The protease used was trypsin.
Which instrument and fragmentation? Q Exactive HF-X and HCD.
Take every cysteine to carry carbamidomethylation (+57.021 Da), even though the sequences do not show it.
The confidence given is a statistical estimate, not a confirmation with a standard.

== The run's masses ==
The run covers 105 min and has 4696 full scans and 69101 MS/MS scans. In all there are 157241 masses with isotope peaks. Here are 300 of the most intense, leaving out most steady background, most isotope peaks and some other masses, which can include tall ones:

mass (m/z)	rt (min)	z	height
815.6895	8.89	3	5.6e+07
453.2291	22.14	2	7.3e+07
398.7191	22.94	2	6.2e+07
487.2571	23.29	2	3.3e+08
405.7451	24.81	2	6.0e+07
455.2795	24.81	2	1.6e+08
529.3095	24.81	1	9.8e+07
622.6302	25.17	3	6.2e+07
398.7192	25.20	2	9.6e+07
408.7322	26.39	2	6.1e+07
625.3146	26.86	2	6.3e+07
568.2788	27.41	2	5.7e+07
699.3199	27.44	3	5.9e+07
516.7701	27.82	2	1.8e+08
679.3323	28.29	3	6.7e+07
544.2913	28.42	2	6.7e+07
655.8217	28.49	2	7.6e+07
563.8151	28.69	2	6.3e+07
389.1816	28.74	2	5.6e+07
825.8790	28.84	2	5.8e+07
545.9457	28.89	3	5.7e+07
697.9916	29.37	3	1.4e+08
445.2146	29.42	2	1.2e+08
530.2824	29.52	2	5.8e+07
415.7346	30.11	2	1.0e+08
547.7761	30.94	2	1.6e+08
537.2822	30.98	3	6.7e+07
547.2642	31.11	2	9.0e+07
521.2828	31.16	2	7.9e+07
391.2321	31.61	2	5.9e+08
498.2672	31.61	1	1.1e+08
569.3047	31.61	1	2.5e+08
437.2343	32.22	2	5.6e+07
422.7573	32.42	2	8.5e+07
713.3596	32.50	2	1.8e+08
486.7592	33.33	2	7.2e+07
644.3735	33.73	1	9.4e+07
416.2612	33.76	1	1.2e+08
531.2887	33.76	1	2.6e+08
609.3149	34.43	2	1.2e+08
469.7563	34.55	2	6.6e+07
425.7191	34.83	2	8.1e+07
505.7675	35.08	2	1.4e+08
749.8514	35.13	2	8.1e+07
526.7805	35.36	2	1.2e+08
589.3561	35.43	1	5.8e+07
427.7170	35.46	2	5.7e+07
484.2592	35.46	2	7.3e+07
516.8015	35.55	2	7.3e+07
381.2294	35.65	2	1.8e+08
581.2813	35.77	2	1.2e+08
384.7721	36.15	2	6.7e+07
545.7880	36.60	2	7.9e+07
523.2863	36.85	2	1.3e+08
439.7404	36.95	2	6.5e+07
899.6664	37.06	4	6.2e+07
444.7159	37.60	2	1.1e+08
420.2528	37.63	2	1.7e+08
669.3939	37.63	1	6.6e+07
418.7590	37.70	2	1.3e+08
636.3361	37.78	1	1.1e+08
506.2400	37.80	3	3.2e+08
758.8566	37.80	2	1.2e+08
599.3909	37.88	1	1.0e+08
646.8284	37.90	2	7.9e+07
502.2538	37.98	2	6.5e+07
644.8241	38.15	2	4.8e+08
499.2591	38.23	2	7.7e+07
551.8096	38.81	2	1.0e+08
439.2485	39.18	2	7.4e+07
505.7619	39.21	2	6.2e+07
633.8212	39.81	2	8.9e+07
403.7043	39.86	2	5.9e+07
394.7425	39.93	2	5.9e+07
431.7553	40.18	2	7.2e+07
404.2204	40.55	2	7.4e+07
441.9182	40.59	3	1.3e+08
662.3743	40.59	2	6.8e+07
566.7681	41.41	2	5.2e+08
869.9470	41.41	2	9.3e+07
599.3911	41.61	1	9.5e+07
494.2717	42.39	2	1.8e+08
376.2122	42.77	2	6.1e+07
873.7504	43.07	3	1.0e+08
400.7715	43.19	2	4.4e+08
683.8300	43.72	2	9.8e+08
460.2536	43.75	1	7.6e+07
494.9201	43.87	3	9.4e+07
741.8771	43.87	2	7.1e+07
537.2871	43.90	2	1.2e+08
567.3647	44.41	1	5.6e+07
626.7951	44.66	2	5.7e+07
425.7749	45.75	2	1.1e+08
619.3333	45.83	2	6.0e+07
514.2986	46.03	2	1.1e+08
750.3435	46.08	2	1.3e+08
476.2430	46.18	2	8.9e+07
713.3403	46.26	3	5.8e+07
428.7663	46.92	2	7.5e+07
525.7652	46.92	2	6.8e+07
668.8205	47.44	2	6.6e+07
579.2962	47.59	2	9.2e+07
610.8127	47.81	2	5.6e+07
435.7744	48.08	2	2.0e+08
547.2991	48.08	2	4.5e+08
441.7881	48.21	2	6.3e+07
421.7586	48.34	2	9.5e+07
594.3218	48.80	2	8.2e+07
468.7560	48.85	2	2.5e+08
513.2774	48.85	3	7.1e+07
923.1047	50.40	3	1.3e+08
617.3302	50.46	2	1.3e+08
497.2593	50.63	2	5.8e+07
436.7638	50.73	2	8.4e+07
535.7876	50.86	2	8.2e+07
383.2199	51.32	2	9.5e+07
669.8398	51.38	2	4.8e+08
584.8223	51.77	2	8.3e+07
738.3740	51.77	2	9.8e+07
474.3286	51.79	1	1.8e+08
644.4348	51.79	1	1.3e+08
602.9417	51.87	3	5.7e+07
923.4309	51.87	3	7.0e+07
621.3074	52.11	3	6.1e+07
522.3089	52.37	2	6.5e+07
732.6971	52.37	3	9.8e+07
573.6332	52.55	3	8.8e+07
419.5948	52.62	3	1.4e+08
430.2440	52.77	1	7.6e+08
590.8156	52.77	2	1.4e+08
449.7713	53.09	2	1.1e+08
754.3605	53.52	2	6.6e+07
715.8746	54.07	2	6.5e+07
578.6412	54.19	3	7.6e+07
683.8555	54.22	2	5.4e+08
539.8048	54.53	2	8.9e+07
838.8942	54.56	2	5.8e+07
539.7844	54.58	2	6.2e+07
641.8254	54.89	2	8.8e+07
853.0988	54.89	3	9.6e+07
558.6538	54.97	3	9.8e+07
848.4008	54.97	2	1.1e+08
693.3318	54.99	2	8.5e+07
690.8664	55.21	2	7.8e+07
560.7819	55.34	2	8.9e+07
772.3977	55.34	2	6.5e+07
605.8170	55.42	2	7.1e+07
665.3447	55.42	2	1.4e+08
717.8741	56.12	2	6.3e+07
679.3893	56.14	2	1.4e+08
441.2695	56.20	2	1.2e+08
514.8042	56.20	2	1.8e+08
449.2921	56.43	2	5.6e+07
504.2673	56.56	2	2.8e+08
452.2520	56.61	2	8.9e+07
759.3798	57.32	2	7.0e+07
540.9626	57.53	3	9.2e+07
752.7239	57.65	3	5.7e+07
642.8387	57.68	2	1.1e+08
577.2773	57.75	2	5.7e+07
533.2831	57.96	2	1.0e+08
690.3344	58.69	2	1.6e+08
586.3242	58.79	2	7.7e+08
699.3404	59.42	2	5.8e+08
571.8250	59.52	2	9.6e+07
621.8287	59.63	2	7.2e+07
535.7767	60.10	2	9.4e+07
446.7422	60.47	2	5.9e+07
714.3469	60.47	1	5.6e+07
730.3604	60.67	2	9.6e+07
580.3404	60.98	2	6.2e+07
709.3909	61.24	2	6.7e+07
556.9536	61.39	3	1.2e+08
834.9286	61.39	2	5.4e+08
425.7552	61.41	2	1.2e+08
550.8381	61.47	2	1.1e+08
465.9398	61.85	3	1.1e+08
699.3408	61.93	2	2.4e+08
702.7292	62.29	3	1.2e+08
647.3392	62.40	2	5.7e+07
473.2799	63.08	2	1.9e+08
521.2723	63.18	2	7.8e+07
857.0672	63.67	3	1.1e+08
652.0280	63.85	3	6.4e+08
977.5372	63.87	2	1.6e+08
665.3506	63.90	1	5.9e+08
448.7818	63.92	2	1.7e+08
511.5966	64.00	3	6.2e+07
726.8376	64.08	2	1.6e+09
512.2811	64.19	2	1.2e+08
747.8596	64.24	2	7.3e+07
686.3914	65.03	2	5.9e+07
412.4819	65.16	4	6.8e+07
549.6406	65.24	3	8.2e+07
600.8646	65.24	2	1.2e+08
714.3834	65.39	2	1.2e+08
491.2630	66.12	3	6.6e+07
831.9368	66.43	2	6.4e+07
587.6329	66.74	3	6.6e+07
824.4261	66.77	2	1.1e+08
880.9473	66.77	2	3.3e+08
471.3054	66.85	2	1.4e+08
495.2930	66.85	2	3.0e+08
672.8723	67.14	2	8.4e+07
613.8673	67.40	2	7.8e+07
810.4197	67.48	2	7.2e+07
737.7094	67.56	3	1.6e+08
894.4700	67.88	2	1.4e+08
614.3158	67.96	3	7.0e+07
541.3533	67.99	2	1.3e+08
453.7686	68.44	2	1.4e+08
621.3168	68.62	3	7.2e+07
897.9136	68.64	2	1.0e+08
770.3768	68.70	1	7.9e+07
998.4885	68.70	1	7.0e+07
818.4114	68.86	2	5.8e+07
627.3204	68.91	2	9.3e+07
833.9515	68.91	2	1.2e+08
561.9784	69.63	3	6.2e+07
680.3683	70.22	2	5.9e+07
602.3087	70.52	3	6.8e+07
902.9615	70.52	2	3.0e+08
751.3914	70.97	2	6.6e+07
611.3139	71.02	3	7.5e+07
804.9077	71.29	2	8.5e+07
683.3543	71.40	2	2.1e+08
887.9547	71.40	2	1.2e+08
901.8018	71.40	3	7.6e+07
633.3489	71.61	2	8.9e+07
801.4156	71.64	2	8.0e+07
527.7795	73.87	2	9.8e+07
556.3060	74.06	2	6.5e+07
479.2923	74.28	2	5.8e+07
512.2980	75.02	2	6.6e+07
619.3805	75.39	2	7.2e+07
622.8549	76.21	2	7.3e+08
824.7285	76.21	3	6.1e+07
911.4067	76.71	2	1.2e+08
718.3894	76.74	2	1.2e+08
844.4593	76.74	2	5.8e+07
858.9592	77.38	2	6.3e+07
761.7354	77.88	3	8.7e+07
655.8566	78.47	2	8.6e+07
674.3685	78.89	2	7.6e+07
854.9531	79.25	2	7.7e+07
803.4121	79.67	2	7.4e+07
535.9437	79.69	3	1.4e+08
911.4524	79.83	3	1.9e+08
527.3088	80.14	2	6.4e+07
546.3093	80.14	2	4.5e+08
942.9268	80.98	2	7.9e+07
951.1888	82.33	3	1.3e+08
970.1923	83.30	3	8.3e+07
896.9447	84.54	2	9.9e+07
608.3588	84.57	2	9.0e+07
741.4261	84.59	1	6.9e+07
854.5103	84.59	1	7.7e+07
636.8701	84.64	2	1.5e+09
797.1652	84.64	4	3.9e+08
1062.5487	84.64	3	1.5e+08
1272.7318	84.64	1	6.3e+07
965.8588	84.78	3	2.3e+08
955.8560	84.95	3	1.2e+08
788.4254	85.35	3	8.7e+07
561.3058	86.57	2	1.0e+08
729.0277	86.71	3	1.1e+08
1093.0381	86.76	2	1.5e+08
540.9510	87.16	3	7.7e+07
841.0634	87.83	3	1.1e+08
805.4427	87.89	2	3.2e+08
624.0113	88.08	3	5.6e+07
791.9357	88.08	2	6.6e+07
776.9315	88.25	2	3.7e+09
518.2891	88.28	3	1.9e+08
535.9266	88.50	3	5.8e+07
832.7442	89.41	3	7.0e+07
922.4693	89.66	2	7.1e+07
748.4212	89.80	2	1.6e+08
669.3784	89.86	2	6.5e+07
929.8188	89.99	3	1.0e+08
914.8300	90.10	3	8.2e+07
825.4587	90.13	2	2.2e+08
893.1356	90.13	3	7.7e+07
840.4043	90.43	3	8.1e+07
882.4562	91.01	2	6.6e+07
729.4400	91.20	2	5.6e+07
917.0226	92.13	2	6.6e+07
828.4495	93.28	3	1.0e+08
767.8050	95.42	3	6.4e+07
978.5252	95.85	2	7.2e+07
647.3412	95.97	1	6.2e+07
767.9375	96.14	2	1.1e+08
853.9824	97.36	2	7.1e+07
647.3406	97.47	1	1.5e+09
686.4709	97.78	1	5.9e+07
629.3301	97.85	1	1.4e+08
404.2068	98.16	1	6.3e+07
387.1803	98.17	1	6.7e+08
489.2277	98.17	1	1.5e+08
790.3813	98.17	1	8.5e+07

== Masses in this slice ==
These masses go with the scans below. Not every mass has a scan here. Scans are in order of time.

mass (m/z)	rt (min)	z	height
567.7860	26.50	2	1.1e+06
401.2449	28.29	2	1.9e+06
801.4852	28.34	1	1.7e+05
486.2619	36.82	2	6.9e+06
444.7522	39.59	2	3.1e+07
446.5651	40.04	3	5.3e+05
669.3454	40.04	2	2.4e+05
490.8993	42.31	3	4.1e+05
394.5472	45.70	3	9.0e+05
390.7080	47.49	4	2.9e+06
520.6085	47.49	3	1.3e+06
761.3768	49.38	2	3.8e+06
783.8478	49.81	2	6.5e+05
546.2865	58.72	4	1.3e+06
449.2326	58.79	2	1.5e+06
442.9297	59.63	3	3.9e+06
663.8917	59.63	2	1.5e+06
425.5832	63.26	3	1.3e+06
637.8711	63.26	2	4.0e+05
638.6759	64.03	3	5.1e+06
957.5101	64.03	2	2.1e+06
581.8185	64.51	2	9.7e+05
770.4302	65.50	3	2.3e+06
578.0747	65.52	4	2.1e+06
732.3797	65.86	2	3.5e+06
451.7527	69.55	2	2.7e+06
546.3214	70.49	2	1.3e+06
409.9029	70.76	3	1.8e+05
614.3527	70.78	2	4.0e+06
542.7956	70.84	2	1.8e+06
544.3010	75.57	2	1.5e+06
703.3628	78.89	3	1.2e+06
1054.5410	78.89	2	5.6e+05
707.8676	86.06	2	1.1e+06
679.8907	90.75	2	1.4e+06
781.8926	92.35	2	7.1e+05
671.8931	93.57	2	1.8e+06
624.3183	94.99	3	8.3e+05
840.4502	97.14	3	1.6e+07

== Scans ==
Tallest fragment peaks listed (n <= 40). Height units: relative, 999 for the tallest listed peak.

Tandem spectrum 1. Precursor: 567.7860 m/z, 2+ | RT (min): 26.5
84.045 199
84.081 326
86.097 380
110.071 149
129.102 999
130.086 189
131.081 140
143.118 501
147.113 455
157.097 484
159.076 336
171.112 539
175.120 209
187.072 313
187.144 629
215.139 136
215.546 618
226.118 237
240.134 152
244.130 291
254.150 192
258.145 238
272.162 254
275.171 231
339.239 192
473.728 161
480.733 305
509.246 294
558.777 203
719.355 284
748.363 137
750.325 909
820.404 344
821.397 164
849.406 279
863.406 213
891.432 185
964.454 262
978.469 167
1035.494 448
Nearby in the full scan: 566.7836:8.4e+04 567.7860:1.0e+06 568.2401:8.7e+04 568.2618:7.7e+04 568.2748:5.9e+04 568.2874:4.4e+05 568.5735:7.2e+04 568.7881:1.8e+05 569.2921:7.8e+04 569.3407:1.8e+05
Ranking:
- VGSATSDIEQK, probability 99%
Fragment ions: a2 129.102; b2 157.097; y1 147.113; y10 1035.494; imm L/I 86.097; y7 820.404; internal-SA 159.076; imm K-NH3 84.081; y9-H2O^2+ 480.733; y10-H2O^2+ 509.246; b3 244.130; y6 719.355; y2-NH3 258.145; b3-H2O 226.118; y2 275.171; prec-H2O^2+ 558.777; imm E-H2O 84.045; y1-NH3 130.086; y9 978.469; internal-SA-CO 131.081

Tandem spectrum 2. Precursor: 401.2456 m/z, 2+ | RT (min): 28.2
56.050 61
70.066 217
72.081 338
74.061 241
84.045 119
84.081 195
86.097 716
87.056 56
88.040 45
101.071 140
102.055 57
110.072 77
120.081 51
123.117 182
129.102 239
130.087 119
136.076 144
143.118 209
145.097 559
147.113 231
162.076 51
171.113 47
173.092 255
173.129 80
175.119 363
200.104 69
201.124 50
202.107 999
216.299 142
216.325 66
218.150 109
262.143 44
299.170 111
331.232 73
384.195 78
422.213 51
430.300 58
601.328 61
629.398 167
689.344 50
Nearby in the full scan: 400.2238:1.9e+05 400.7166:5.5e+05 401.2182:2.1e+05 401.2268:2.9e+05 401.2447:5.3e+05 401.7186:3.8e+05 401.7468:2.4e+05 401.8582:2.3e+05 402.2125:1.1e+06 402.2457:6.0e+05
Ranking:
- TAAQVLAK, probability 99%
Fragment ions: imm L/I 86.097; a2 145.097; imm V 72.081; b2 173.092; a1 74.061; y1-H2O 129.102; y1 147.113; imm K-NH3 84.081; y6 629.398; imm Q 101.071; imm Q-NH3 84.045; y1-NH3 130.087; internal-AQV 299.170; y2 218.150; y3 331.232; internal-AQ 200.104; y4 430.300; y2-NH3 201.124

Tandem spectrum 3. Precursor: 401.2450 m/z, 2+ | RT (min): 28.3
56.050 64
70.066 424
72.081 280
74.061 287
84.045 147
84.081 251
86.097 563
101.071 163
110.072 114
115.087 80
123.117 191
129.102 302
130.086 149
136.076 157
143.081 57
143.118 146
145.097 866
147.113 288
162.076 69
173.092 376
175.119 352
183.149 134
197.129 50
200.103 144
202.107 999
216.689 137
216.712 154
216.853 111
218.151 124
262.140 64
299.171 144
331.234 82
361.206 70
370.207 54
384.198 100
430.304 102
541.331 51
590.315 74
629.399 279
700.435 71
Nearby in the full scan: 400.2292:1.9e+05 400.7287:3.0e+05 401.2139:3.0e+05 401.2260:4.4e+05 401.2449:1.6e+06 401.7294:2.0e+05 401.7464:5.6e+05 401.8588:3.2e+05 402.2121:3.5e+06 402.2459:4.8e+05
Same precursor as scan 2 and at about the same time. Recurring here: scan 2's b2, y1, y2, y3, y4 and y6.
Ranking:
- TAAQVLAK, probability 99%
Fragment ions: a2 145.097; imm L/I 86.097; b2 173.092; y1-H2O 129.102; y1 147.113; a1 74.061; imm V 72.081; y6 629.399; imm K-NH3 84.081; imm Q 101.071; y1-NH3 130.086; imm Q-NH3 84.045; internal-AQ 200.103; internal-AQV 299.171; y2 218.151; y4 430.304; y3 331.234; internal-AA-CO 115.087; y7 700.435; internal-AA 143.081; internal-AAQV 370.207; y5-NH3 541.331

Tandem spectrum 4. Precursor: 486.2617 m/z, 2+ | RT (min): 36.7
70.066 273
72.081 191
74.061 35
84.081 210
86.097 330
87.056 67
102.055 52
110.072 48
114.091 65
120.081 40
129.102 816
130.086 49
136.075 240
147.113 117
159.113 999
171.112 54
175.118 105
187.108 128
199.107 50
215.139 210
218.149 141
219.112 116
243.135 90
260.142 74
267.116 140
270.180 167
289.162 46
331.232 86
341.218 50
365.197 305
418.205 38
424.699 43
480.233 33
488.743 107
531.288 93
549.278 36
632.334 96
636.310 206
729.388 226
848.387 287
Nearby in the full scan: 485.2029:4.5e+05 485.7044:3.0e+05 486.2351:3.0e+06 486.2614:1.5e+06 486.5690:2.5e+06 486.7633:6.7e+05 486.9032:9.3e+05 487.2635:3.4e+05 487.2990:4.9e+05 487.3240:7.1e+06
Ranking:
- LEPTLENR, probability 98%
Fragment ions: imm L/I 86.097; y6^2+ 365.197; imm P 70.066; y6 729.388; a2 215.139; y1 175.118; y5 632.334; y4 531.288; b2 243.135; imm N 87.056; imm E 102.055; y2 289.162; y3 418.205; imm T 74.061

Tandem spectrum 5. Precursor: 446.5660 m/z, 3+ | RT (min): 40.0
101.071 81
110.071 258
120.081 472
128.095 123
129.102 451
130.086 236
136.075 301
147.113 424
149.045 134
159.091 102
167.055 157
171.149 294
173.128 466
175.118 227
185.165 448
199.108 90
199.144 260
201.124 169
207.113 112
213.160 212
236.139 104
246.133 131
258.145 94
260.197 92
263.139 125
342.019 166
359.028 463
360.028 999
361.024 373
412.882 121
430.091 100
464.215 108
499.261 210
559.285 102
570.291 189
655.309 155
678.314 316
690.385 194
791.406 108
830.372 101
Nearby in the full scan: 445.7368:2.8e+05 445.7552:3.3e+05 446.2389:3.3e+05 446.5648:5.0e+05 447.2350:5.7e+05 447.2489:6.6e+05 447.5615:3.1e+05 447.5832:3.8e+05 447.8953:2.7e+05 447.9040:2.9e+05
Ranking:
- TPNIDNLASHGAK, probability 90%
Fragment ions: y1-H2O 129.102; y1 147.113; imm H 110.071; y1-NH3 130.086; y5 499.261; y6 570.291; y2-NH3 201.124; b6 655.309; y12^3+ 412.882; y3-NH3 258.145; b2 199.108

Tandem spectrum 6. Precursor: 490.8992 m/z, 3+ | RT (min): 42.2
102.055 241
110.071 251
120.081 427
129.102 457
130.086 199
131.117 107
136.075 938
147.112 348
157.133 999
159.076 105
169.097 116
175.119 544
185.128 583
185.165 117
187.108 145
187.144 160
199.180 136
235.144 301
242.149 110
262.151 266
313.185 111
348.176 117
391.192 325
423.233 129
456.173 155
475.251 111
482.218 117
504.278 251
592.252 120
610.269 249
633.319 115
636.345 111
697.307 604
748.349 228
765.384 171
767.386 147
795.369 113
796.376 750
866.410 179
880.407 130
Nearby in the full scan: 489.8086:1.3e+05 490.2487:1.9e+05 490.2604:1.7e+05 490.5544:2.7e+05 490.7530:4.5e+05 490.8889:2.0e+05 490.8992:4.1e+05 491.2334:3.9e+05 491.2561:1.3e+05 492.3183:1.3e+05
Ranking:
- GQEHSAIDELESR, probability 99%
Fragment ions: y1 175.119; y3 391.192; y2 262.151; imm H 110.071; y4 504.278; imm E 102.055; y6 748.349; b6-H2O 592.252; y5 633.319

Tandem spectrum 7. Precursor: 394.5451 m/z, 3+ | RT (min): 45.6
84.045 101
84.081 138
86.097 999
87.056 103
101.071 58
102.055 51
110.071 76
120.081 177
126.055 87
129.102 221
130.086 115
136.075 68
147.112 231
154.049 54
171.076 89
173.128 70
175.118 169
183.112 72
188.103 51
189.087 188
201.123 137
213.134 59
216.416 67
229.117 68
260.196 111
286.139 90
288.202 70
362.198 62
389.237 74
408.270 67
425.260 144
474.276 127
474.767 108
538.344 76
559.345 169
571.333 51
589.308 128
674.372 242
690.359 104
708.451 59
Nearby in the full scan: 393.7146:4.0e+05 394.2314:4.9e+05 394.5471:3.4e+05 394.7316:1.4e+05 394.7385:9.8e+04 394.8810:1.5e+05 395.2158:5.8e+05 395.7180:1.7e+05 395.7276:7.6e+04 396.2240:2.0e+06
Ranking:
- SEQEGLIHIR, probability 60%
Fragment ions: imm L/I 86.097; a2 189.087; y1 175.118; y3 425.260; y8-H2O^2+ 474.276; y8-NH3^2+ 474.767; imm E-H2O 84.045; imm H 110.071; y4 538.344; y2 288.202; y3^2+ 213.134; y6 708.451; imm Q 101.071; imm E 102.055

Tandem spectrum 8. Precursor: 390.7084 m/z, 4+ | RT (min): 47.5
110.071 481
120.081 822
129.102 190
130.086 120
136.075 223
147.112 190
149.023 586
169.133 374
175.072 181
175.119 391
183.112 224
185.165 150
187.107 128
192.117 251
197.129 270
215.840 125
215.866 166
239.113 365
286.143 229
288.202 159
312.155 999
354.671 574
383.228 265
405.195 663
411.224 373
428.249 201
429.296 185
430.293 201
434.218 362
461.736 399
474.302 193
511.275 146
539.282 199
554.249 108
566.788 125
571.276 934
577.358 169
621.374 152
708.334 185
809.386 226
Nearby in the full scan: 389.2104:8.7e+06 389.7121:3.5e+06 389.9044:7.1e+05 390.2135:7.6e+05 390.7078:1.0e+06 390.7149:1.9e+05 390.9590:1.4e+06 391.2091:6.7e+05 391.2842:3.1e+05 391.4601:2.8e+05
Ranking:
- PVDVQVITHHMQR, probability 99%
Fragment ions: b3 312.155; y4 571.276; y6^2+ 405.195; y5^2+ 354.671; imm H 110.071; y7^2+ 461.736; y1 175.119; a2 169.133; b4 411.224; internal-TH 239.113; y3 434.218; b2 197.129; a4 383.228; y4^2+ 286.143; y6 809.386; b5 539.282; y5 708.334; y8^2+ 511.275; y9-NH3^2+ 566.788; y4-NH3 554.249

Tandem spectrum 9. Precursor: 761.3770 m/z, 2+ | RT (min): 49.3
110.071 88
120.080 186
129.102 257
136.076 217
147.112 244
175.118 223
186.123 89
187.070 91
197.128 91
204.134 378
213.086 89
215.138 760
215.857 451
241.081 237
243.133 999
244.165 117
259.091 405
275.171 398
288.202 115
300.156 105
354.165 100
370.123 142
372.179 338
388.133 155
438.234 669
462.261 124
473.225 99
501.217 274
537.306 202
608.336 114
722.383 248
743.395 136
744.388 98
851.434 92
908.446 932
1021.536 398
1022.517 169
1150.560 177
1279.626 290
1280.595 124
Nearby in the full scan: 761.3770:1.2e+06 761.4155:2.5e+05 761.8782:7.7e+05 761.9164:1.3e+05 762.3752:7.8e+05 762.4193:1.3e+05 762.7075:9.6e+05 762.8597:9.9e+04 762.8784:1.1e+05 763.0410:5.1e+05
Ranking:
- IEEELGENAVYAGK, probability 99%
Fragment ions: b2 243.133; y9 908.446; a2 215.138; y4 438.234; internal-EE 259.091; y10 1021.536; y3 275.171; y2 204.134; b3 372.179; y12 1279.626; b4 501.217; y1-H2O 129.102; y7 722.383; y1 147.112; internal-EE-H2O 241.081; imm Y 136.076; y5 537.306; y11 1150.560; internal-EEE 388.133; internal-EEE-H2O 370.123; y6 608.336; internal-ELG 300.156; b3-H2O 354.165; a4 473.225; y8 851.434; internal-GE 187.070; y2-H2O 186.123

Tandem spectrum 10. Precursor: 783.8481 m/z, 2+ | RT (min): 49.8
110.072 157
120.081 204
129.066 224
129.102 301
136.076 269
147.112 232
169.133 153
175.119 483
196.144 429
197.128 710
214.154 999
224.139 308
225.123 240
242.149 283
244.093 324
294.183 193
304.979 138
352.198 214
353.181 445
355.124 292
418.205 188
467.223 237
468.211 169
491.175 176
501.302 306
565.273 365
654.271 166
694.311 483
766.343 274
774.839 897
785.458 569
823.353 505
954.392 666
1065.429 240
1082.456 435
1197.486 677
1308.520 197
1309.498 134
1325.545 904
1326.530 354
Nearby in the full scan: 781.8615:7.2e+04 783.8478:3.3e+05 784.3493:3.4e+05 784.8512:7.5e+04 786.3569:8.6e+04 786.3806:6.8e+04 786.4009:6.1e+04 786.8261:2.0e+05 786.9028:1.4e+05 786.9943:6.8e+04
Ranking:
- QIQDQMEEFNER, probability 99%
Fragment ions: a2 214.154; y10 1325.545; prec-H2O^2+ 774.839; y9 1197.486; y7 954.392; y6 823.353; y5 694.311; y1 175.119; b3-NH3 353.181; y8 1082.456; y4 565.273; internal-QD 244.093; b2-H2O 224.139; b2 242.149; y8-NH3 1065.429; b2-NH3 225.123; b4-H2O 467.223; b3-H2O 352.198; imm F 120.081; y10-NH3 1308.520; y3 418.205; b4-NH3 468.211; y10-H2O^2+ 654.271

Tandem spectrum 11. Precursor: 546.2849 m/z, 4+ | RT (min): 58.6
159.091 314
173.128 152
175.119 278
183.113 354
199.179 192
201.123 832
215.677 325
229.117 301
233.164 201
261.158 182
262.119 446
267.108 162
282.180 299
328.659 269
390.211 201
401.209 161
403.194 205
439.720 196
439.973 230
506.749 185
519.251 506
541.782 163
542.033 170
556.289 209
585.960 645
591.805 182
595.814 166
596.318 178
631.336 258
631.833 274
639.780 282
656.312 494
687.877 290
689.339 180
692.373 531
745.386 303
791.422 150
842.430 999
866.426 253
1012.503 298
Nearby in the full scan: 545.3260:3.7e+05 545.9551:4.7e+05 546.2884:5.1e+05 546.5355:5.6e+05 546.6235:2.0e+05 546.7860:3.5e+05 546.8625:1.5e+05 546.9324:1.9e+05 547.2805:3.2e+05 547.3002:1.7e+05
Ranking: not identified

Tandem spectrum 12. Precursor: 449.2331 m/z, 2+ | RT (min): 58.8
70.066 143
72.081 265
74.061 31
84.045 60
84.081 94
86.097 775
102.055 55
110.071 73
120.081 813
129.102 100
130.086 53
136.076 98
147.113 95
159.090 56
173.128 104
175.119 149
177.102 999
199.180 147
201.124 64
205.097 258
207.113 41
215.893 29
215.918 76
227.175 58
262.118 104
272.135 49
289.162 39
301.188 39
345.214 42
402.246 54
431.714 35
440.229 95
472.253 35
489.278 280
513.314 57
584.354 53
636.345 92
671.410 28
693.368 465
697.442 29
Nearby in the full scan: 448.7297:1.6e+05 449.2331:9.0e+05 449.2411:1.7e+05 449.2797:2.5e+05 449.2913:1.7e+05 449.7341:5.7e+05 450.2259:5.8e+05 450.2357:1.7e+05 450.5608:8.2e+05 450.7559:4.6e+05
Ranking:
- GFGFSINR, probability 99%
Fragment ions: a2 177.102; imm F 120.081; imm L/I 86.097; y6 693.368; y4 489.278; b2 205.097; y1 175.119; internal-SI-CO 173.128; b3 262.118; prec-H2O^2+ 440.229; y5 636.345; internal-SI 201.124; y3 402.246; y2-NH3 272.135; y2 289.162; y4-NH3 472.253

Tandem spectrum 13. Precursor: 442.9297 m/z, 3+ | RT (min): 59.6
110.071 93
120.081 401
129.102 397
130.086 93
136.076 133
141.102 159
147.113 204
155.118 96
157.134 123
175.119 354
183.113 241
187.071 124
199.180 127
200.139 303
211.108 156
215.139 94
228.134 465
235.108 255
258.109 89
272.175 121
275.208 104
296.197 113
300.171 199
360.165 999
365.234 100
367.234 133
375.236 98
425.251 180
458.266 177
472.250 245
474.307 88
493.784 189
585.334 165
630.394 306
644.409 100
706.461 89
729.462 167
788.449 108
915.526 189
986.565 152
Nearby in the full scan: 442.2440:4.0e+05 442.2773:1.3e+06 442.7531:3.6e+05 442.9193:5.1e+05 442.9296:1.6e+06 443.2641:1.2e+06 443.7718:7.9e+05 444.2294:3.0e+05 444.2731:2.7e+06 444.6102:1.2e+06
Ranking:
- LNLAGEVGNALKK, probability 99%
Fragment ions: b2 228.134; y1-H2O 129.102; y6 630.394; a2 200.139; y1 147.113; y9 915.526; y10^2+ 493.784; y9^2+ 458.266; y7 729.462; b2-NH3 211.108; y10 986.565; y2 275.208; y7^2+ 365.234; y1-NH3 130.086; internal-AGE 258.109

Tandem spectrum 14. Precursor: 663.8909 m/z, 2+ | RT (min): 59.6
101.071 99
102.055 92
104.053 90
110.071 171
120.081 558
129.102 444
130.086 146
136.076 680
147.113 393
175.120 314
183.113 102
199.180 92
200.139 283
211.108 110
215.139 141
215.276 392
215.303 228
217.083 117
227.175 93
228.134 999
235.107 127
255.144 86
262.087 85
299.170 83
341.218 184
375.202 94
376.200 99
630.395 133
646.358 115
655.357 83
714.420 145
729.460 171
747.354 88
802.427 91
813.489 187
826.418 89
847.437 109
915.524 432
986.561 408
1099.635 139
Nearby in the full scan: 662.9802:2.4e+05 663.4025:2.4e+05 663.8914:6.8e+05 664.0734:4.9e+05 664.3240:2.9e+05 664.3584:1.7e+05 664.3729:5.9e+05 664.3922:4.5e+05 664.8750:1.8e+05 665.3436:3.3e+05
The same neutral mass as scan 13, at another charge and at about the same time. The peaks in common include that scan's b2, y1, y6, y7, y9 and y10.
Ranking:
- LNLAGEVGNALKK, probability 99%
Fragment ions: b2 228.134; y1-H2O 129.102; y9 915.524; y10 986.561; y1 147.113; a2 200.139; b3 341.218; y7 729.460; y1-NH3 130.086; y6 630.395; b2-NH3 211.108; imm E 102.055; internal-NLA 299.170

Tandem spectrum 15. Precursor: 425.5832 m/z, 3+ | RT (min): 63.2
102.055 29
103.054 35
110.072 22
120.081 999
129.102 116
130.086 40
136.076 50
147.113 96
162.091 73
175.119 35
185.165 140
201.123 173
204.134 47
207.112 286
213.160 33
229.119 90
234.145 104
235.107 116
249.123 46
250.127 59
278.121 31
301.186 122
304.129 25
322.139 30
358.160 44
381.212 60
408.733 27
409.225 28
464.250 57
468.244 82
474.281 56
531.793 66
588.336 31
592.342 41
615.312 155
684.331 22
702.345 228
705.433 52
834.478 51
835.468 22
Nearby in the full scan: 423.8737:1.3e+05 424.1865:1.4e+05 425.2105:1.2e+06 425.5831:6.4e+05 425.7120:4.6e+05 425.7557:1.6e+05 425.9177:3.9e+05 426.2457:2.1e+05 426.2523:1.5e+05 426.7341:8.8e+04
Ranking:
- VLDLELKYPGK, probability 99%
Fragment ions: a2 185.165; y3 301.186; y1-H2O 129.102; y1 147.113; y9^2+ 531.793; y4 464.250; y8^2+ 474.281; y6 705.433; y7 834.478; imm Y 136.076; y2 204.134; internal-DLE 358.160; y5 592.342; y1-NH3 130.086; b2 213.160; y10^2+ 588.336; imm E 102.055; y7-NH3^2+ 409.225; y7-H2O^2+ 408.733

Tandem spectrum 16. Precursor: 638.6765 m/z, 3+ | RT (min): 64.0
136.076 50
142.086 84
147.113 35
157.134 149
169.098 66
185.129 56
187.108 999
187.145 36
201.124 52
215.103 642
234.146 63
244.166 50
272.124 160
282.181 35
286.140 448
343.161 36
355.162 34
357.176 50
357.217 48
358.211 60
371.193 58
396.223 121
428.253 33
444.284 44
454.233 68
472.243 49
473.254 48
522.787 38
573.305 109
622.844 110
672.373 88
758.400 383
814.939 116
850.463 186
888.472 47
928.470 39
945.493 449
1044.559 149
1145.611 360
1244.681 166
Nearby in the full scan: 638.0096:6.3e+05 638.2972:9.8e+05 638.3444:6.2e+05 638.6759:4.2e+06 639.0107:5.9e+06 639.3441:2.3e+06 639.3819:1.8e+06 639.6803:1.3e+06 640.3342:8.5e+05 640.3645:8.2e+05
Ranking:
- DVAIGDVVTVGQCRPLSK, probability 99%
Fragment ions: a2 187.108; b2 215.103; y8 945.493; b3 286.140; y14^2+ 758.400; y10 1145.611; y16^2+ 850.463; y11 1244.681; internal-GDV 272.124; internal-AI-CO 157.134; y9 1044.559; y15^2+ 814.939; y11^2+ 622.844; y10^2+ 573.305; y12^2+ 672.373; y2 234.146; internal-GDVV 371.193; internal-AI 185.129; internal-VT 201.124; internal-AIGD 357.176; y8^2+ 473.254; y7 888.472; y4 444.284; y8-NH3 928.470; y9^2+ 522.787; y1 147.113

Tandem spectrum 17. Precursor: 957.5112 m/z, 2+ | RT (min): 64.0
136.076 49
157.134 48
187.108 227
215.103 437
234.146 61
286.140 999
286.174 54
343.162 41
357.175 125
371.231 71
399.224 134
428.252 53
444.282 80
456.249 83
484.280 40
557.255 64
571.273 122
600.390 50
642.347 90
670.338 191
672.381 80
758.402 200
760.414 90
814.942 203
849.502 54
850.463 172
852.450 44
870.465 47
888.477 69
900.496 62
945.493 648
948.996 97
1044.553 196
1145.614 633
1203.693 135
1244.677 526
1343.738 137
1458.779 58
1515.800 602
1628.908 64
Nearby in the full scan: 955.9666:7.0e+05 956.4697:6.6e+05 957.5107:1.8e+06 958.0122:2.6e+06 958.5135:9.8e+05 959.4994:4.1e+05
The same neutral mass as scan 16, at another charge and at about the same time. Shared peaks include that scan's y8, y9, y10, y11, y12^2+, y14^2+, y15^2+ and y16^2+.
Ranking:
- DVAIGDVVTVGQCRPLSK, probability 99%
Fragment ions: b3 286.140; y8 945.493; y10 1145.614; y14 1515.800; y11 1244.677; b2 215.103; a2 187.108; y15^2+ 814.942; y14^2+ 758.402; y9 1044.553; b7 670.338; y16^2+ 850.463; y12 1343.738; b4 399.224; internal-AIGD 357.175; b6 571.273; prec-NH3^2+ 948.996; a7 642.347; y6 760.414; b5 456.249; y4 444.282; y12^2+ 672.381; a4 371.231; y7 888.477; y2 234.146; y13 1458.779; a5 428.252; y5 600.390; b9 870.465; b9-H2O 852.450

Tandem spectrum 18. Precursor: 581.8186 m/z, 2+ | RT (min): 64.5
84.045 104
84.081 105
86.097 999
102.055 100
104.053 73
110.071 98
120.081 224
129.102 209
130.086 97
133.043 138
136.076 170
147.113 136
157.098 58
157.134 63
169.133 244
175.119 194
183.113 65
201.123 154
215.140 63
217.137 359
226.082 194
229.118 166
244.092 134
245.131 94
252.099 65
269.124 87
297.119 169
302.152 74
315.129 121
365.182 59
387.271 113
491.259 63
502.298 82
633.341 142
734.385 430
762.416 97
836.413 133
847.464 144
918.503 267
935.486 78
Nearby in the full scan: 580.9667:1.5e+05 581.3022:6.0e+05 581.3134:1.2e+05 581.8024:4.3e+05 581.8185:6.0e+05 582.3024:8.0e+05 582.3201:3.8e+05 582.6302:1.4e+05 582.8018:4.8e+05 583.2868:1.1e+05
Ranking:
- IMGVTAVGTWK, probability 99%
Fragment ions: imm L/I 86.097; a2 217.137; y9 918.503; y1-H2O 129.102; y1 147.113; imm K-NH3 84.081; y1-NH3 130.086; y7 762.416; b2 245.131; b3 302.152; imm M 104.053; y4 491.259

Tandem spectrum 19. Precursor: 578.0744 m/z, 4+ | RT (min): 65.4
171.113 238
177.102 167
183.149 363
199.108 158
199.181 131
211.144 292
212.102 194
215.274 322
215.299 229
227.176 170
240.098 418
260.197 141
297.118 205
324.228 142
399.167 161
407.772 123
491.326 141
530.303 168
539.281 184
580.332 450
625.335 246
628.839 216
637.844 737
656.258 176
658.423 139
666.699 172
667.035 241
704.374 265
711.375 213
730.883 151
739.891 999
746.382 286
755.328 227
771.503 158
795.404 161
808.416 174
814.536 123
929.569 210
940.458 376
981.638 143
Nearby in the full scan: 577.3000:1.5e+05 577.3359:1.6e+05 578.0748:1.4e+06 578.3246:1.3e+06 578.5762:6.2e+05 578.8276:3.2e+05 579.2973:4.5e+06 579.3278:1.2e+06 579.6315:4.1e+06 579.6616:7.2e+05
Ranking:
- TPLLVVAHAGTPLVGHTDNLQR, probability 90%
Fragment ions: y14^2+ 739.891; y8 940.458; y6 746.382; y13^2+ 704.374; y11^2+ 625.335; y19^3+ 13C 667.035; a2 171.113; y15^3+ 539.281; y15^2+ 808.416; y19^3+ 666.699; y4 530.303; b2 199.108; y14-H2O^2+ 730.883; internal-PLL 324.228

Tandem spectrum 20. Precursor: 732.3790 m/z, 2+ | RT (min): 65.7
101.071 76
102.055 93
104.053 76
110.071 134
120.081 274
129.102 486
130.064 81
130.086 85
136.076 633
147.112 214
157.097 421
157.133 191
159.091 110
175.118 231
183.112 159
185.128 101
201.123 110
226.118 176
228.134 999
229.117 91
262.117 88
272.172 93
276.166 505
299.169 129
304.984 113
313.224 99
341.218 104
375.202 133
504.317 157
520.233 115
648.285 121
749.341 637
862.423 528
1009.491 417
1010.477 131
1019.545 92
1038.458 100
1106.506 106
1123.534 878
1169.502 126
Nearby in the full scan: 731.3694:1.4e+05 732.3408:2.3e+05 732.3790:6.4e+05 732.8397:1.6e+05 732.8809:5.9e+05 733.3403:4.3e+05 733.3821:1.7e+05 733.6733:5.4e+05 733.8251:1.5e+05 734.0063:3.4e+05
Ranking:
- GVAINFITQED(+14.02)SR, probability 40%
- GVAINFITQE(+14.02)DSR, probability 25%
- GVAINFITQEDSR(+14.02), probability 15%
Positional isomers that this scan does not fully resolve.
Fragment ions (first sequence): b3 228.134; y9 1123.534; y6 749.341; y7 862.423; a2 129.102; b2 157.097; y8 1009.491; imm F 120.081; y1 175.118; internal-AI-CO 157.133; internal-INF 375.202; internal-AIN 299.169; y4 520.233; y9-NH3 1106.506; b4 341.218; internal-AI 185.128; a4 313.224; imm E 102.055; internal-NF 262.117; imm Q 101.071

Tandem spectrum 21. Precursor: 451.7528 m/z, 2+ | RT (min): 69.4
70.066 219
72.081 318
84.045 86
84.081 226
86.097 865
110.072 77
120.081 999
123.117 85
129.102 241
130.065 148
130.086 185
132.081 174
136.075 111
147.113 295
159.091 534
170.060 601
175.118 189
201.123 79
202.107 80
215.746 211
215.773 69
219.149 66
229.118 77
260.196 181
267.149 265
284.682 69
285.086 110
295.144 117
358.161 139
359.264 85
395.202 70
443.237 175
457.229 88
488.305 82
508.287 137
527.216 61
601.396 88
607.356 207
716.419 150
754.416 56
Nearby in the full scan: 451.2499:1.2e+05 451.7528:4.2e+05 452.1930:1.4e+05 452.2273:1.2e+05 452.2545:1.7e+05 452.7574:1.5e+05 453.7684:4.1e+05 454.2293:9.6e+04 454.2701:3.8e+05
Ranking:
- WDIEVLK, probability 98%
Fragment ions: imm L/I 86.097; imm W 159.091; imm V 72.081; y1 147.113; y1-H2O 129.102; imm K-NH3 84.081; y1-NH3 130.086; y2 260.196; prec-NH3^2+ 443.237; y6 716.419; internal-DIE 358.161; y5 601.396; internal-DIEV 457.229; imm E-H2O 84.045; y3 359.264; y4 488.305

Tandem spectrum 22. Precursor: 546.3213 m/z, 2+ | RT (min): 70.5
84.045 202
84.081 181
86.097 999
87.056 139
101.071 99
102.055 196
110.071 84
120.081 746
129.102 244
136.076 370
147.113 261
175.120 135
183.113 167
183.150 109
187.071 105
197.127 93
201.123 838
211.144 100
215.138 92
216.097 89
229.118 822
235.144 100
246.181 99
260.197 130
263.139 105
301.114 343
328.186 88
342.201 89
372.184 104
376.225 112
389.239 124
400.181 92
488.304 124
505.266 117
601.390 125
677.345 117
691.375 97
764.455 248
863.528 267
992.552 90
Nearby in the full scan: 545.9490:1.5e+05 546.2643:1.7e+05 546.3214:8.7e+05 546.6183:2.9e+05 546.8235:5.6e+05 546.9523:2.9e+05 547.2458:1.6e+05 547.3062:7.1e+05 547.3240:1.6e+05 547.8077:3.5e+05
Ranking:
- VEVYLVELK, probability 99%
Fragment ions: imm L/I 86.097; a2 201.123; b2 229.118; imm Y 136.076; y7 863.528; y1 147.113; y6 764.455; y1-H2O 129.102; imm E-H2O 84.045; imm E 102.055; imm K-NH3 84.081; y2 260.197; y5 601.390; y3 389.239; y4 488.304; internal-EVYL 505.266; internal-VYL 376.225; internal-VY 263.139; internal-VY-CO 235.144; internal-LVE 342.201; b3 328.186

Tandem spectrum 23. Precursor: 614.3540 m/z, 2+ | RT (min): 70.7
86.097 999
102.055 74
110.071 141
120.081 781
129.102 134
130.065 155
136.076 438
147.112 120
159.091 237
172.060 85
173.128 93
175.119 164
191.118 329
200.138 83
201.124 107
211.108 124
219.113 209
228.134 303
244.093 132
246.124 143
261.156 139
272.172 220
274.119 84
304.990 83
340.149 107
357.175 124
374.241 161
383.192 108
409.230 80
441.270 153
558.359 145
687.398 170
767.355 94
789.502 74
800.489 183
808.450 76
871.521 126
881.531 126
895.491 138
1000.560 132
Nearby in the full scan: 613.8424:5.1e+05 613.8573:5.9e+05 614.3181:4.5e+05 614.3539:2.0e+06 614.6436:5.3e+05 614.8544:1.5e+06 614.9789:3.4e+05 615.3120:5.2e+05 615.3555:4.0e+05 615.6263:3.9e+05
Ranking:
- LNEALEAILNK, probability 99%
Fragment ions: imm L/I 86.097; b2 228.134; y7 800.489; y6 687.398; y3 374.241; y5 558.359; y2 261.156; y1-H2O 129.102; y9 1000.560; y8 871.521; b2-NH3 211.108; b3 357.175; y1 147.112; b3-NH3 340.149; a2 200.138; imm E 102.055

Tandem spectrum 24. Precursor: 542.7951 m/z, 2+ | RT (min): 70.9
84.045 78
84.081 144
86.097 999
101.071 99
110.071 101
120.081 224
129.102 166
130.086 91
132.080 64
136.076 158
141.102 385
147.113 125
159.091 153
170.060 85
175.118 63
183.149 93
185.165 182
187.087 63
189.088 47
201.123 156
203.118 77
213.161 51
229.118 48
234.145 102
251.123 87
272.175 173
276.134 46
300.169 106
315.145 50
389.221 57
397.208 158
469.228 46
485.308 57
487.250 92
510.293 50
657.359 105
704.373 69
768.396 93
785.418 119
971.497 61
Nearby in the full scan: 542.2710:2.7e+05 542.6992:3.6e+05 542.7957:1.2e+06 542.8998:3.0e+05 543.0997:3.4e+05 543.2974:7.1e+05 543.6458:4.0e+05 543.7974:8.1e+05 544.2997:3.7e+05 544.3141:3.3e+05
Ranking:
- IWQFIYSK, probability 99%
Fragment ions: imm L/I 86.097; imm F 120.081; a2 272.175; y1-H2O 129.102; y3 397.208; imm Y 136.076; imm W 159.091; imm K-NH3 84.081; y1 147.113; y6 785.418; b2 300.169; y5 657.359; y2 234.145; imm Q 101.071; y6-NH3 768.396; y1-NH3 130.086; imm Q-NH3 84.045; y7 971.497; internal-WQ 315.145; y4 510.293; internal-QF 276.134

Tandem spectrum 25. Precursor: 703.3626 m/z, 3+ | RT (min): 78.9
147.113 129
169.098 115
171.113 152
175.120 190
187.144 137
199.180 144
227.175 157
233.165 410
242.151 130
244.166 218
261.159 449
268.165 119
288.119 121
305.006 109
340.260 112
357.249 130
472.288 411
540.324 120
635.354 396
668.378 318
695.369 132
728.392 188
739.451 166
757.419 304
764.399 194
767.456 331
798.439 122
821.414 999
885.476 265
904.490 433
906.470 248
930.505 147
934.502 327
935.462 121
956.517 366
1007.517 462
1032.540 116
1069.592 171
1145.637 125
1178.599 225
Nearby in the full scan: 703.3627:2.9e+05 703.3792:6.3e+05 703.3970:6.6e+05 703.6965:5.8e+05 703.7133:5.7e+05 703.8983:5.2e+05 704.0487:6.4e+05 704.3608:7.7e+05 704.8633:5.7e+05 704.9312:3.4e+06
Ranking:
- VAEQLATLCSTLGEYPSIR, probability 90%
Fragment ions: y7 821.414; y4 472.288; y5 635.354; y8 934.502; y6 764.399; y1 175.120; b2 171.113; b7-H2O 695.369

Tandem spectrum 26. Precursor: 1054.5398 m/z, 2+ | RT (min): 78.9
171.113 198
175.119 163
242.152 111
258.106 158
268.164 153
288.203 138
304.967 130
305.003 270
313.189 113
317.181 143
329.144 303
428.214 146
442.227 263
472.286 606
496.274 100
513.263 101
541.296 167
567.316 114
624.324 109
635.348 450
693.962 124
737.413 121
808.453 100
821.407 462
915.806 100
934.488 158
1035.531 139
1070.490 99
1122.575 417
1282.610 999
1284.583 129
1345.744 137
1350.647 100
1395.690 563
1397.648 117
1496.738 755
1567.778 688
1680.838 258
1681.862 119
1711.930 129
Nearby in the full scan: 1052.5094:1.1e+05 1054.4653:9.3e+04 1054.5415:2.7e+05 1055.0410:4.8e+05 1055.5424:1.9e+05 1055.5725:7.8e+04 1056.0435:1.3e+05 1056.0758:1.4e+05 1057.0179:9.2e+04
Same neutral mass as scan 25, at another charge and at about the same time. Recurring here: scan 25's b2, y1, y4, y5, y7 and y8.
Ranking:
- VAEQLATLCSTLGEYPSIR, probability 99%
Fragment ions: y11 1282.610; y13 1496.738; y14 1567.778; y4 472.286; y12 1395.690; y7 821.407; y5 635.348; y10 1122.575; internal-AEQ 329.144; internal-AEQL 442.227; y15 1680.838; b2 171.113; b5 541.296; y1 175.119; y8 934.488; internal-EQ 258.106; b4 428.214; y9 1035.531; y2 288.203; b8-H2O 808.453

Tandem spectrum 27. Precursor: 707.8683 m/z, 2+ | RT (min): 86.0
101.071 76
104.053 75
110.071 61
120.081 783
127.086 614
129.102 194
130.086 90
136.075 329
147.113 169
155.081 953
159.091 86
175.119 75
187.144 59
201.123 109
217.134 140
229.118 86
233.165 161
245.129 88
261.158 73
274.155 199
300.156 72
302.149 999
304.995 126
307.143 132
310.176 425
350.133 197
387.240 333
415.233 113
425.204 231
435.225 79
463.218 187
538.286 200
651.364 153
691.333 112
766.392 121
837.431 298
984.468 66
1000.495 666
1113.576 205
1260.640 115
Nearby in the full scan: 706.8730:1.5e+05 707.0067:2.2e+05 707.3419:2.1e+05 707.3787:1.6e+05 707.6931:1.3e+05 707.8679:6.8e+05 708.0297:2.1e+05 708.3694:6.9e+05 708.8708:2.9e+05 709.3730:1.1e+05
Ranking:
- GPFIYADILDYK, probability 99%
Fragment ions: b3 302.149; b2 155.081; imm F 120.081; y8 1000.495; a2 127.086; y2 310.176; a4 387.240; imm Y 136.075; y7 837.431; y3 425.204; y9 1113.576; y4 538.286; a3 274.155; internal-YAD 350.133; y1-H2O 129.102; internal-IYAD 463.218; y1 147.113; internal-FI-CO 233.165; y5 651.364; internal-PF-CO 217.134; y6 766.392; y10 1260.640; b4 415.233; internal-DI-CO 201.123; y1-NH3 130.086; internal-PF 245.129; internal-DI 229.118; internal-FI 261.158; internal-ADI 300.156

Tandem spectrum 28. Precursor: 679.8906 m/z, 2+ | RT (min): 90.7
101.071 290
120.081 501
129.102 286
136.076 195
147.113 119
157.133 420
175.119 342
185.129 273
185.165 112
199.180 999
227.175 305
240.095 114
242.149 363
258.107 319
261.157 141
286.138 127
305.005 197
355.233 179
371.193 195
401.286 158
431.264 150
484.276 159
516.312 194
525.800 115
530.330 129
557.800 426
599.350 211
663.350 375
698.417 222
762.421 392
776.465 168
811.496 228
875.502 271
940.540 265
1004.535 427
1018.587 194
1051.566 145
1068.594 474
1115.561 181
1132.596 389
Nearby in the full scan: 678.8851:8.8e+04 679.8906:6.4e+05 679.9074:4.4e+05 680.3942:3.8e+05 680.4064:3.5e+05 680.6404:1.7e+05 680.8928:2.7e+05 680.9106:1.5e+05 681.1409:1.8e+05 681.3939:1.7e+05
Ranking:
- IIQELVM(+15.99)DILR, probability 99%
Fragment ions: a2 199.180; y8 1004.535; y9-H2O^2+ 557.800; y6 762.421; y9 1132.596; y5 663.350; internal-IQ 242.149; y1 175.119; internal-QE 258.107; b2 227.175; imm Q 101.071; y7 875.502; y8-CH4SO 940.540; y6-CH4SO 698.417; y5-CH4SO 599.350; internal-IQE 371.193; y4 516.312; y9-NH3 1115.561; b3 355.233; b4 484.276; y3 401.286; internal-QE-H2O 240.095

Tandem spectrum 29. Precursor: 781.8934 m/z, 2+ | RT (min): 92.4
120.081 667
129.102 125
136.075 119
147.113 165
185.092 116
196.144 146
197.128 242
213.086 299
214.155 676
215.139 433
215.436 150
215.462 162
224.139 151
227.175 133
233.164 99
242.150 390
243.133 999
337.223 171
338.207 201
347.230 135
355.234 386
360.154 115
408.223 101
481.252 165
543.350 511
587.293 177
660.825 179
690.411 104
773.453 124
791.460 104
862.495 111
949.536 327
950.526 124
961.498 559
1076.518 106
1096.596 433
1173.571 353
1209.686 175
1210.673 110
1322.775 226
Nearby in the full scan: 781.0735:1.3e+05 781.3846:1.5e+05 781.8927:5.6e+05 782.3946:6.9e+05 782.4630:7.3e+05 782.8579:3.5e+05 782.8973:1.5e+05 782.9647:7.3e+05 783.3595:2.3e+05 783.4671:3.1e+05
Ranking:
- IEFPDPDDLLNFK, probability 99%
Fragment ions: b2 243.133; imm F 120.081; y8 961.498; a2 215.139; y10 1173.571; y11^2+ 660.825; y10^2+ 587.293; y8^2+ 481.252; y1 147.113; y1-H2O 129.102; internal-FPD 360.154; y9 1076.518; y3 408.223
Likely co-fragmented peptide: QILLFSATFPVTVK, 2+, precursor 782.46. Ions: b2 242.150; y3 347.230; b3 355.234; y5 543.350; b7 773.453; y7 791.460; y9 949.536; y10 1096.596; y11 1209.686; y12 1322.775

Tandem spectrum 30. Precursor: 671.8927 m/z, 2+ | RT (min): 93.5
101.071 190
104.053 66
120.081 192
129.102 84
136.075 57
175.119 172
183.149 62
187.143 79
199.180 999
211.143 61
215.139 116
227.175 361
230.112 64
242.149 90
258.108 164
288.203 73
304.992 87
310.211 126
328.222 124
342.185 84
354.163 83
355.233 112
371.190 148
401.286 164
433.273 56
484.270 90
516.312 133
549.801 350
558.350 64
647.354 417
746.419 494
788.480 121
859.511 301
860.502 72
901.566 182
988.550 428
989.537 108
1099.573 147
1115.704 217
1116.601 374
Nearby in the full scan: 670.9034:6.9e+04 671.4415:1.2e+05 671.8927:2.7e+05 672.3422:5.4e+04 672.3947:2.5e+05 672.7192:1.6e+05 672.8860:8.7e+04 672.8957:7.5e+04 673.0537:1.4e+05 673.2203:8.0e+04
Against scan 28, this peptide measures about 16.00 Da lighter. Recurring here: that scan's b2, b3, b4, y1, y3 and y4. Moved by the same mass: that scan's y5 to 647.354, y6 to 746.419, y7 to 859.511, y8 to 988.550, y9 to 1116.601.
Ranking:
- IIQELVMDILR, probability 99%
Fragment ions: a2 199.180; y6 746.419; y8 988.550; y5 647.354; y9 1116.601; b2 227.175; y9-H2O^2+ 549.801; y7 859.511; imm Q 101.071; y1 175.119; internal-QE 258.108; y3 401.286; internal-IQE 371.190; y9-NH3 1099.573; y4 516.312; b3 355.233; b4 484.270; internal-IQ 242.149; y2 288.203; imm M 104.053; internal-QE-CO 230.112

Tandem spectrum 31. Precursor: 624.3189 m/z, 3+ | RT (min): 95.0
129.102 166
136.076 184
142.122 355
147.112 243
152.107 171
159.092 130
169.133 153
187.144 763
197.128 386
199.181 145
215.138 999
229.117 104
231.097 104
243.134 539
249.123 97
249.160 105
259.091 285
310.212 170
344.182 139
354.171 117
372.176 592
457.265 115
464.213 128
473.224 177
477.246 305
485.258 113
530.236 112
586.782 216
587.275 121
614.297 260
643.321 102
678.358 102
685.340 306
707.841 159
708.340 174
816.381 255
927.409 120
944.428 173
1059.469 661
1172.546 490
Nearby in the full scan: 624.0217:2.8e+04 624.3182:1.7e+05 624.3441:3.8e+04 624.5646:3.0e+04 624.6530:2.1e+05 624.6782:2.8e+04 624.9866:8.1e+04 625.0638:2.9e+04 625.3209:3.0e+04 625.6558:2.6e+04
Ranking:
- LTLEEIIDQMAHGSWK, probability 99%
Fragment ions: b2 215.138; a2 187.144; y9 1059.469; internal-LEE 372.176; internal-LE 243.134; y10 1172.546; b2-H2O 197.128; y6 685.340; y4 477.246; internal-EE 259.091; y7 816.381; y1 147.112; y10^2+ 586.782; internal-TLEE 473.224; y12^2+ 13C 708.340; b3-H2O 310.212; y1-H2O 129.102; y12^2+ 707.841; internal-TLE 344.182; imm W 159.092; y8-NH3^2+ 464.213; y8-NH3 927.409; b4 457.265; internal-LEEI 485.258; y9^2+ 530.236; internal-EE-CO 231.097; internal-ID 229.117; y11^2+ 643.321

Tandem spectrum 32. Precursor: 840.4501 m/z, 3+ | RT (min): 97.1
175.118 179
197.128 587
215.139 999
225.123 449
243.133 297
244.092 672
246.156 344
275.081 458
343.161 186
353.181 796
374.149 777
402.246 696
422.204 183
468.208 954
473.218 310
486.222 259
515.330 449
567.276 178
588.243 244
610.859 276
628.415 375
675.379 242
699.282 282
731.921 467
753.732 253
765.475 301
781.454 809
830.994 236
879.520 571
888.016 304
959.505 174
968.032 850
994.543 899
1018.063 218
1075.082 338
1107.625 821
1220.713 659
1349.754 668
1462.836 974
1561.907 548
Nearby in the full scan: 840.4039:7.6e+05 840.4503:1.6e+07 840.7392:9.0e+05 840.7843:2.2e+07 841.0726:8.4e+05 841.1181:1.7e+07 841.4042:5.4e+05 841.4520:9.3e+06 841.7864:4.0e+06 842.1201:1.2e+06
Ranking: not identified

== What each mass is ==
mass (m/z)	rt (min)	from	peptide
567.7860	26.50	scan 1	VGSATSDIEQK
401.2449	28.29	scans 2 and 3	TAAQVLAK
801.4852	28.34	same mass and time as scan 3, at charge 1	TAAQVLAK
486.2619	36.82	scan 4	LEPTLENR
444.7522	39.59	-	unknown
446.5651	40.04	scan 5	TPNIDNLASHGAK
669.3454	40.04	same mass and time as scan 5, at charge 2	TPNIDNLASHGAK
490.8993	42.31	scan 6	GQEHSAIDELESR
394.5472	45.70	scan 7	SEQEGLIHIR (uncertain)
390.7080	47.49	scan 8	PVDVQVITHHMQR
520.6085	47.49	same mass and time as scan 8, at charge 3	PVDVQVITHHMQR
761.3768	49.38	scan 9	IEEELGENAVYAGK
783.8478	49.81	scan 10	QIQDQMEEFNER
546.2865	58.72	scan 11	unknown
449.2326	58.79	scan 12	GFGFSINR
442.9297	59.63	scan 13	LNLAGEVGNALKK
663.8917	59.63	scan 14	LNLAGEVGNALKK
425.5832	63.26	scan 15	VLDLELKYPGK
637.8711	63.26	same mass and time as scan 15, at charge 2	VLDLELKYPGK
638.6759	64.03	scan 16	DVAIGDVVTVGQCRPLSK
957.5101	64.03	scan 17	DVAIGDVVTVGQCRPLSK
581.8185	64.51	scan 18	IMGVTAVGTWK
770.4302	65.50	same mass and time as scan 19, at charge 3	TPLLVVAHAGTPLVGHTDNLQR
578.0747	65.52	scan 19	TPLLVVAHAGTPLVGHTDNLQR
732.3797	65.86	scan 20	GVAINFITQED(+14.02)SR (only a guess)
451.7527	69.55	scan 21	WDIEVLK
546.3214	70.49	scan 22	VEVYLVELK
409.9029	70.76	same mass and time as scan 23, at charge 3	LNEALEAILNK
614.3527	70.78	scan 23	LNEALEAILNK
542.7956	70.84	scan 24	IWQFIYSK
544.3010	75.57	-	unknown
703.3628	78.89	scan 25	VAEQLATLCSTLGEYPSIR
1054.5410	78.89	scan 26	VAEQLATLCSTLGEYPSIR
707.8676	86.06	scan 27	GPFIYADILDYK
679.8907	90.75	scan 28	IIQELVM(+15.99)DILR
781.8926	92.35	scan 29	IEFPDPDDLLNFK
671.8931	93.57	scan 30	IIQELVMDILR
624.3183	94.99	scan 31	LTLEEIIDQMAHGSWK
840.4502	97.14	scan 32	unknown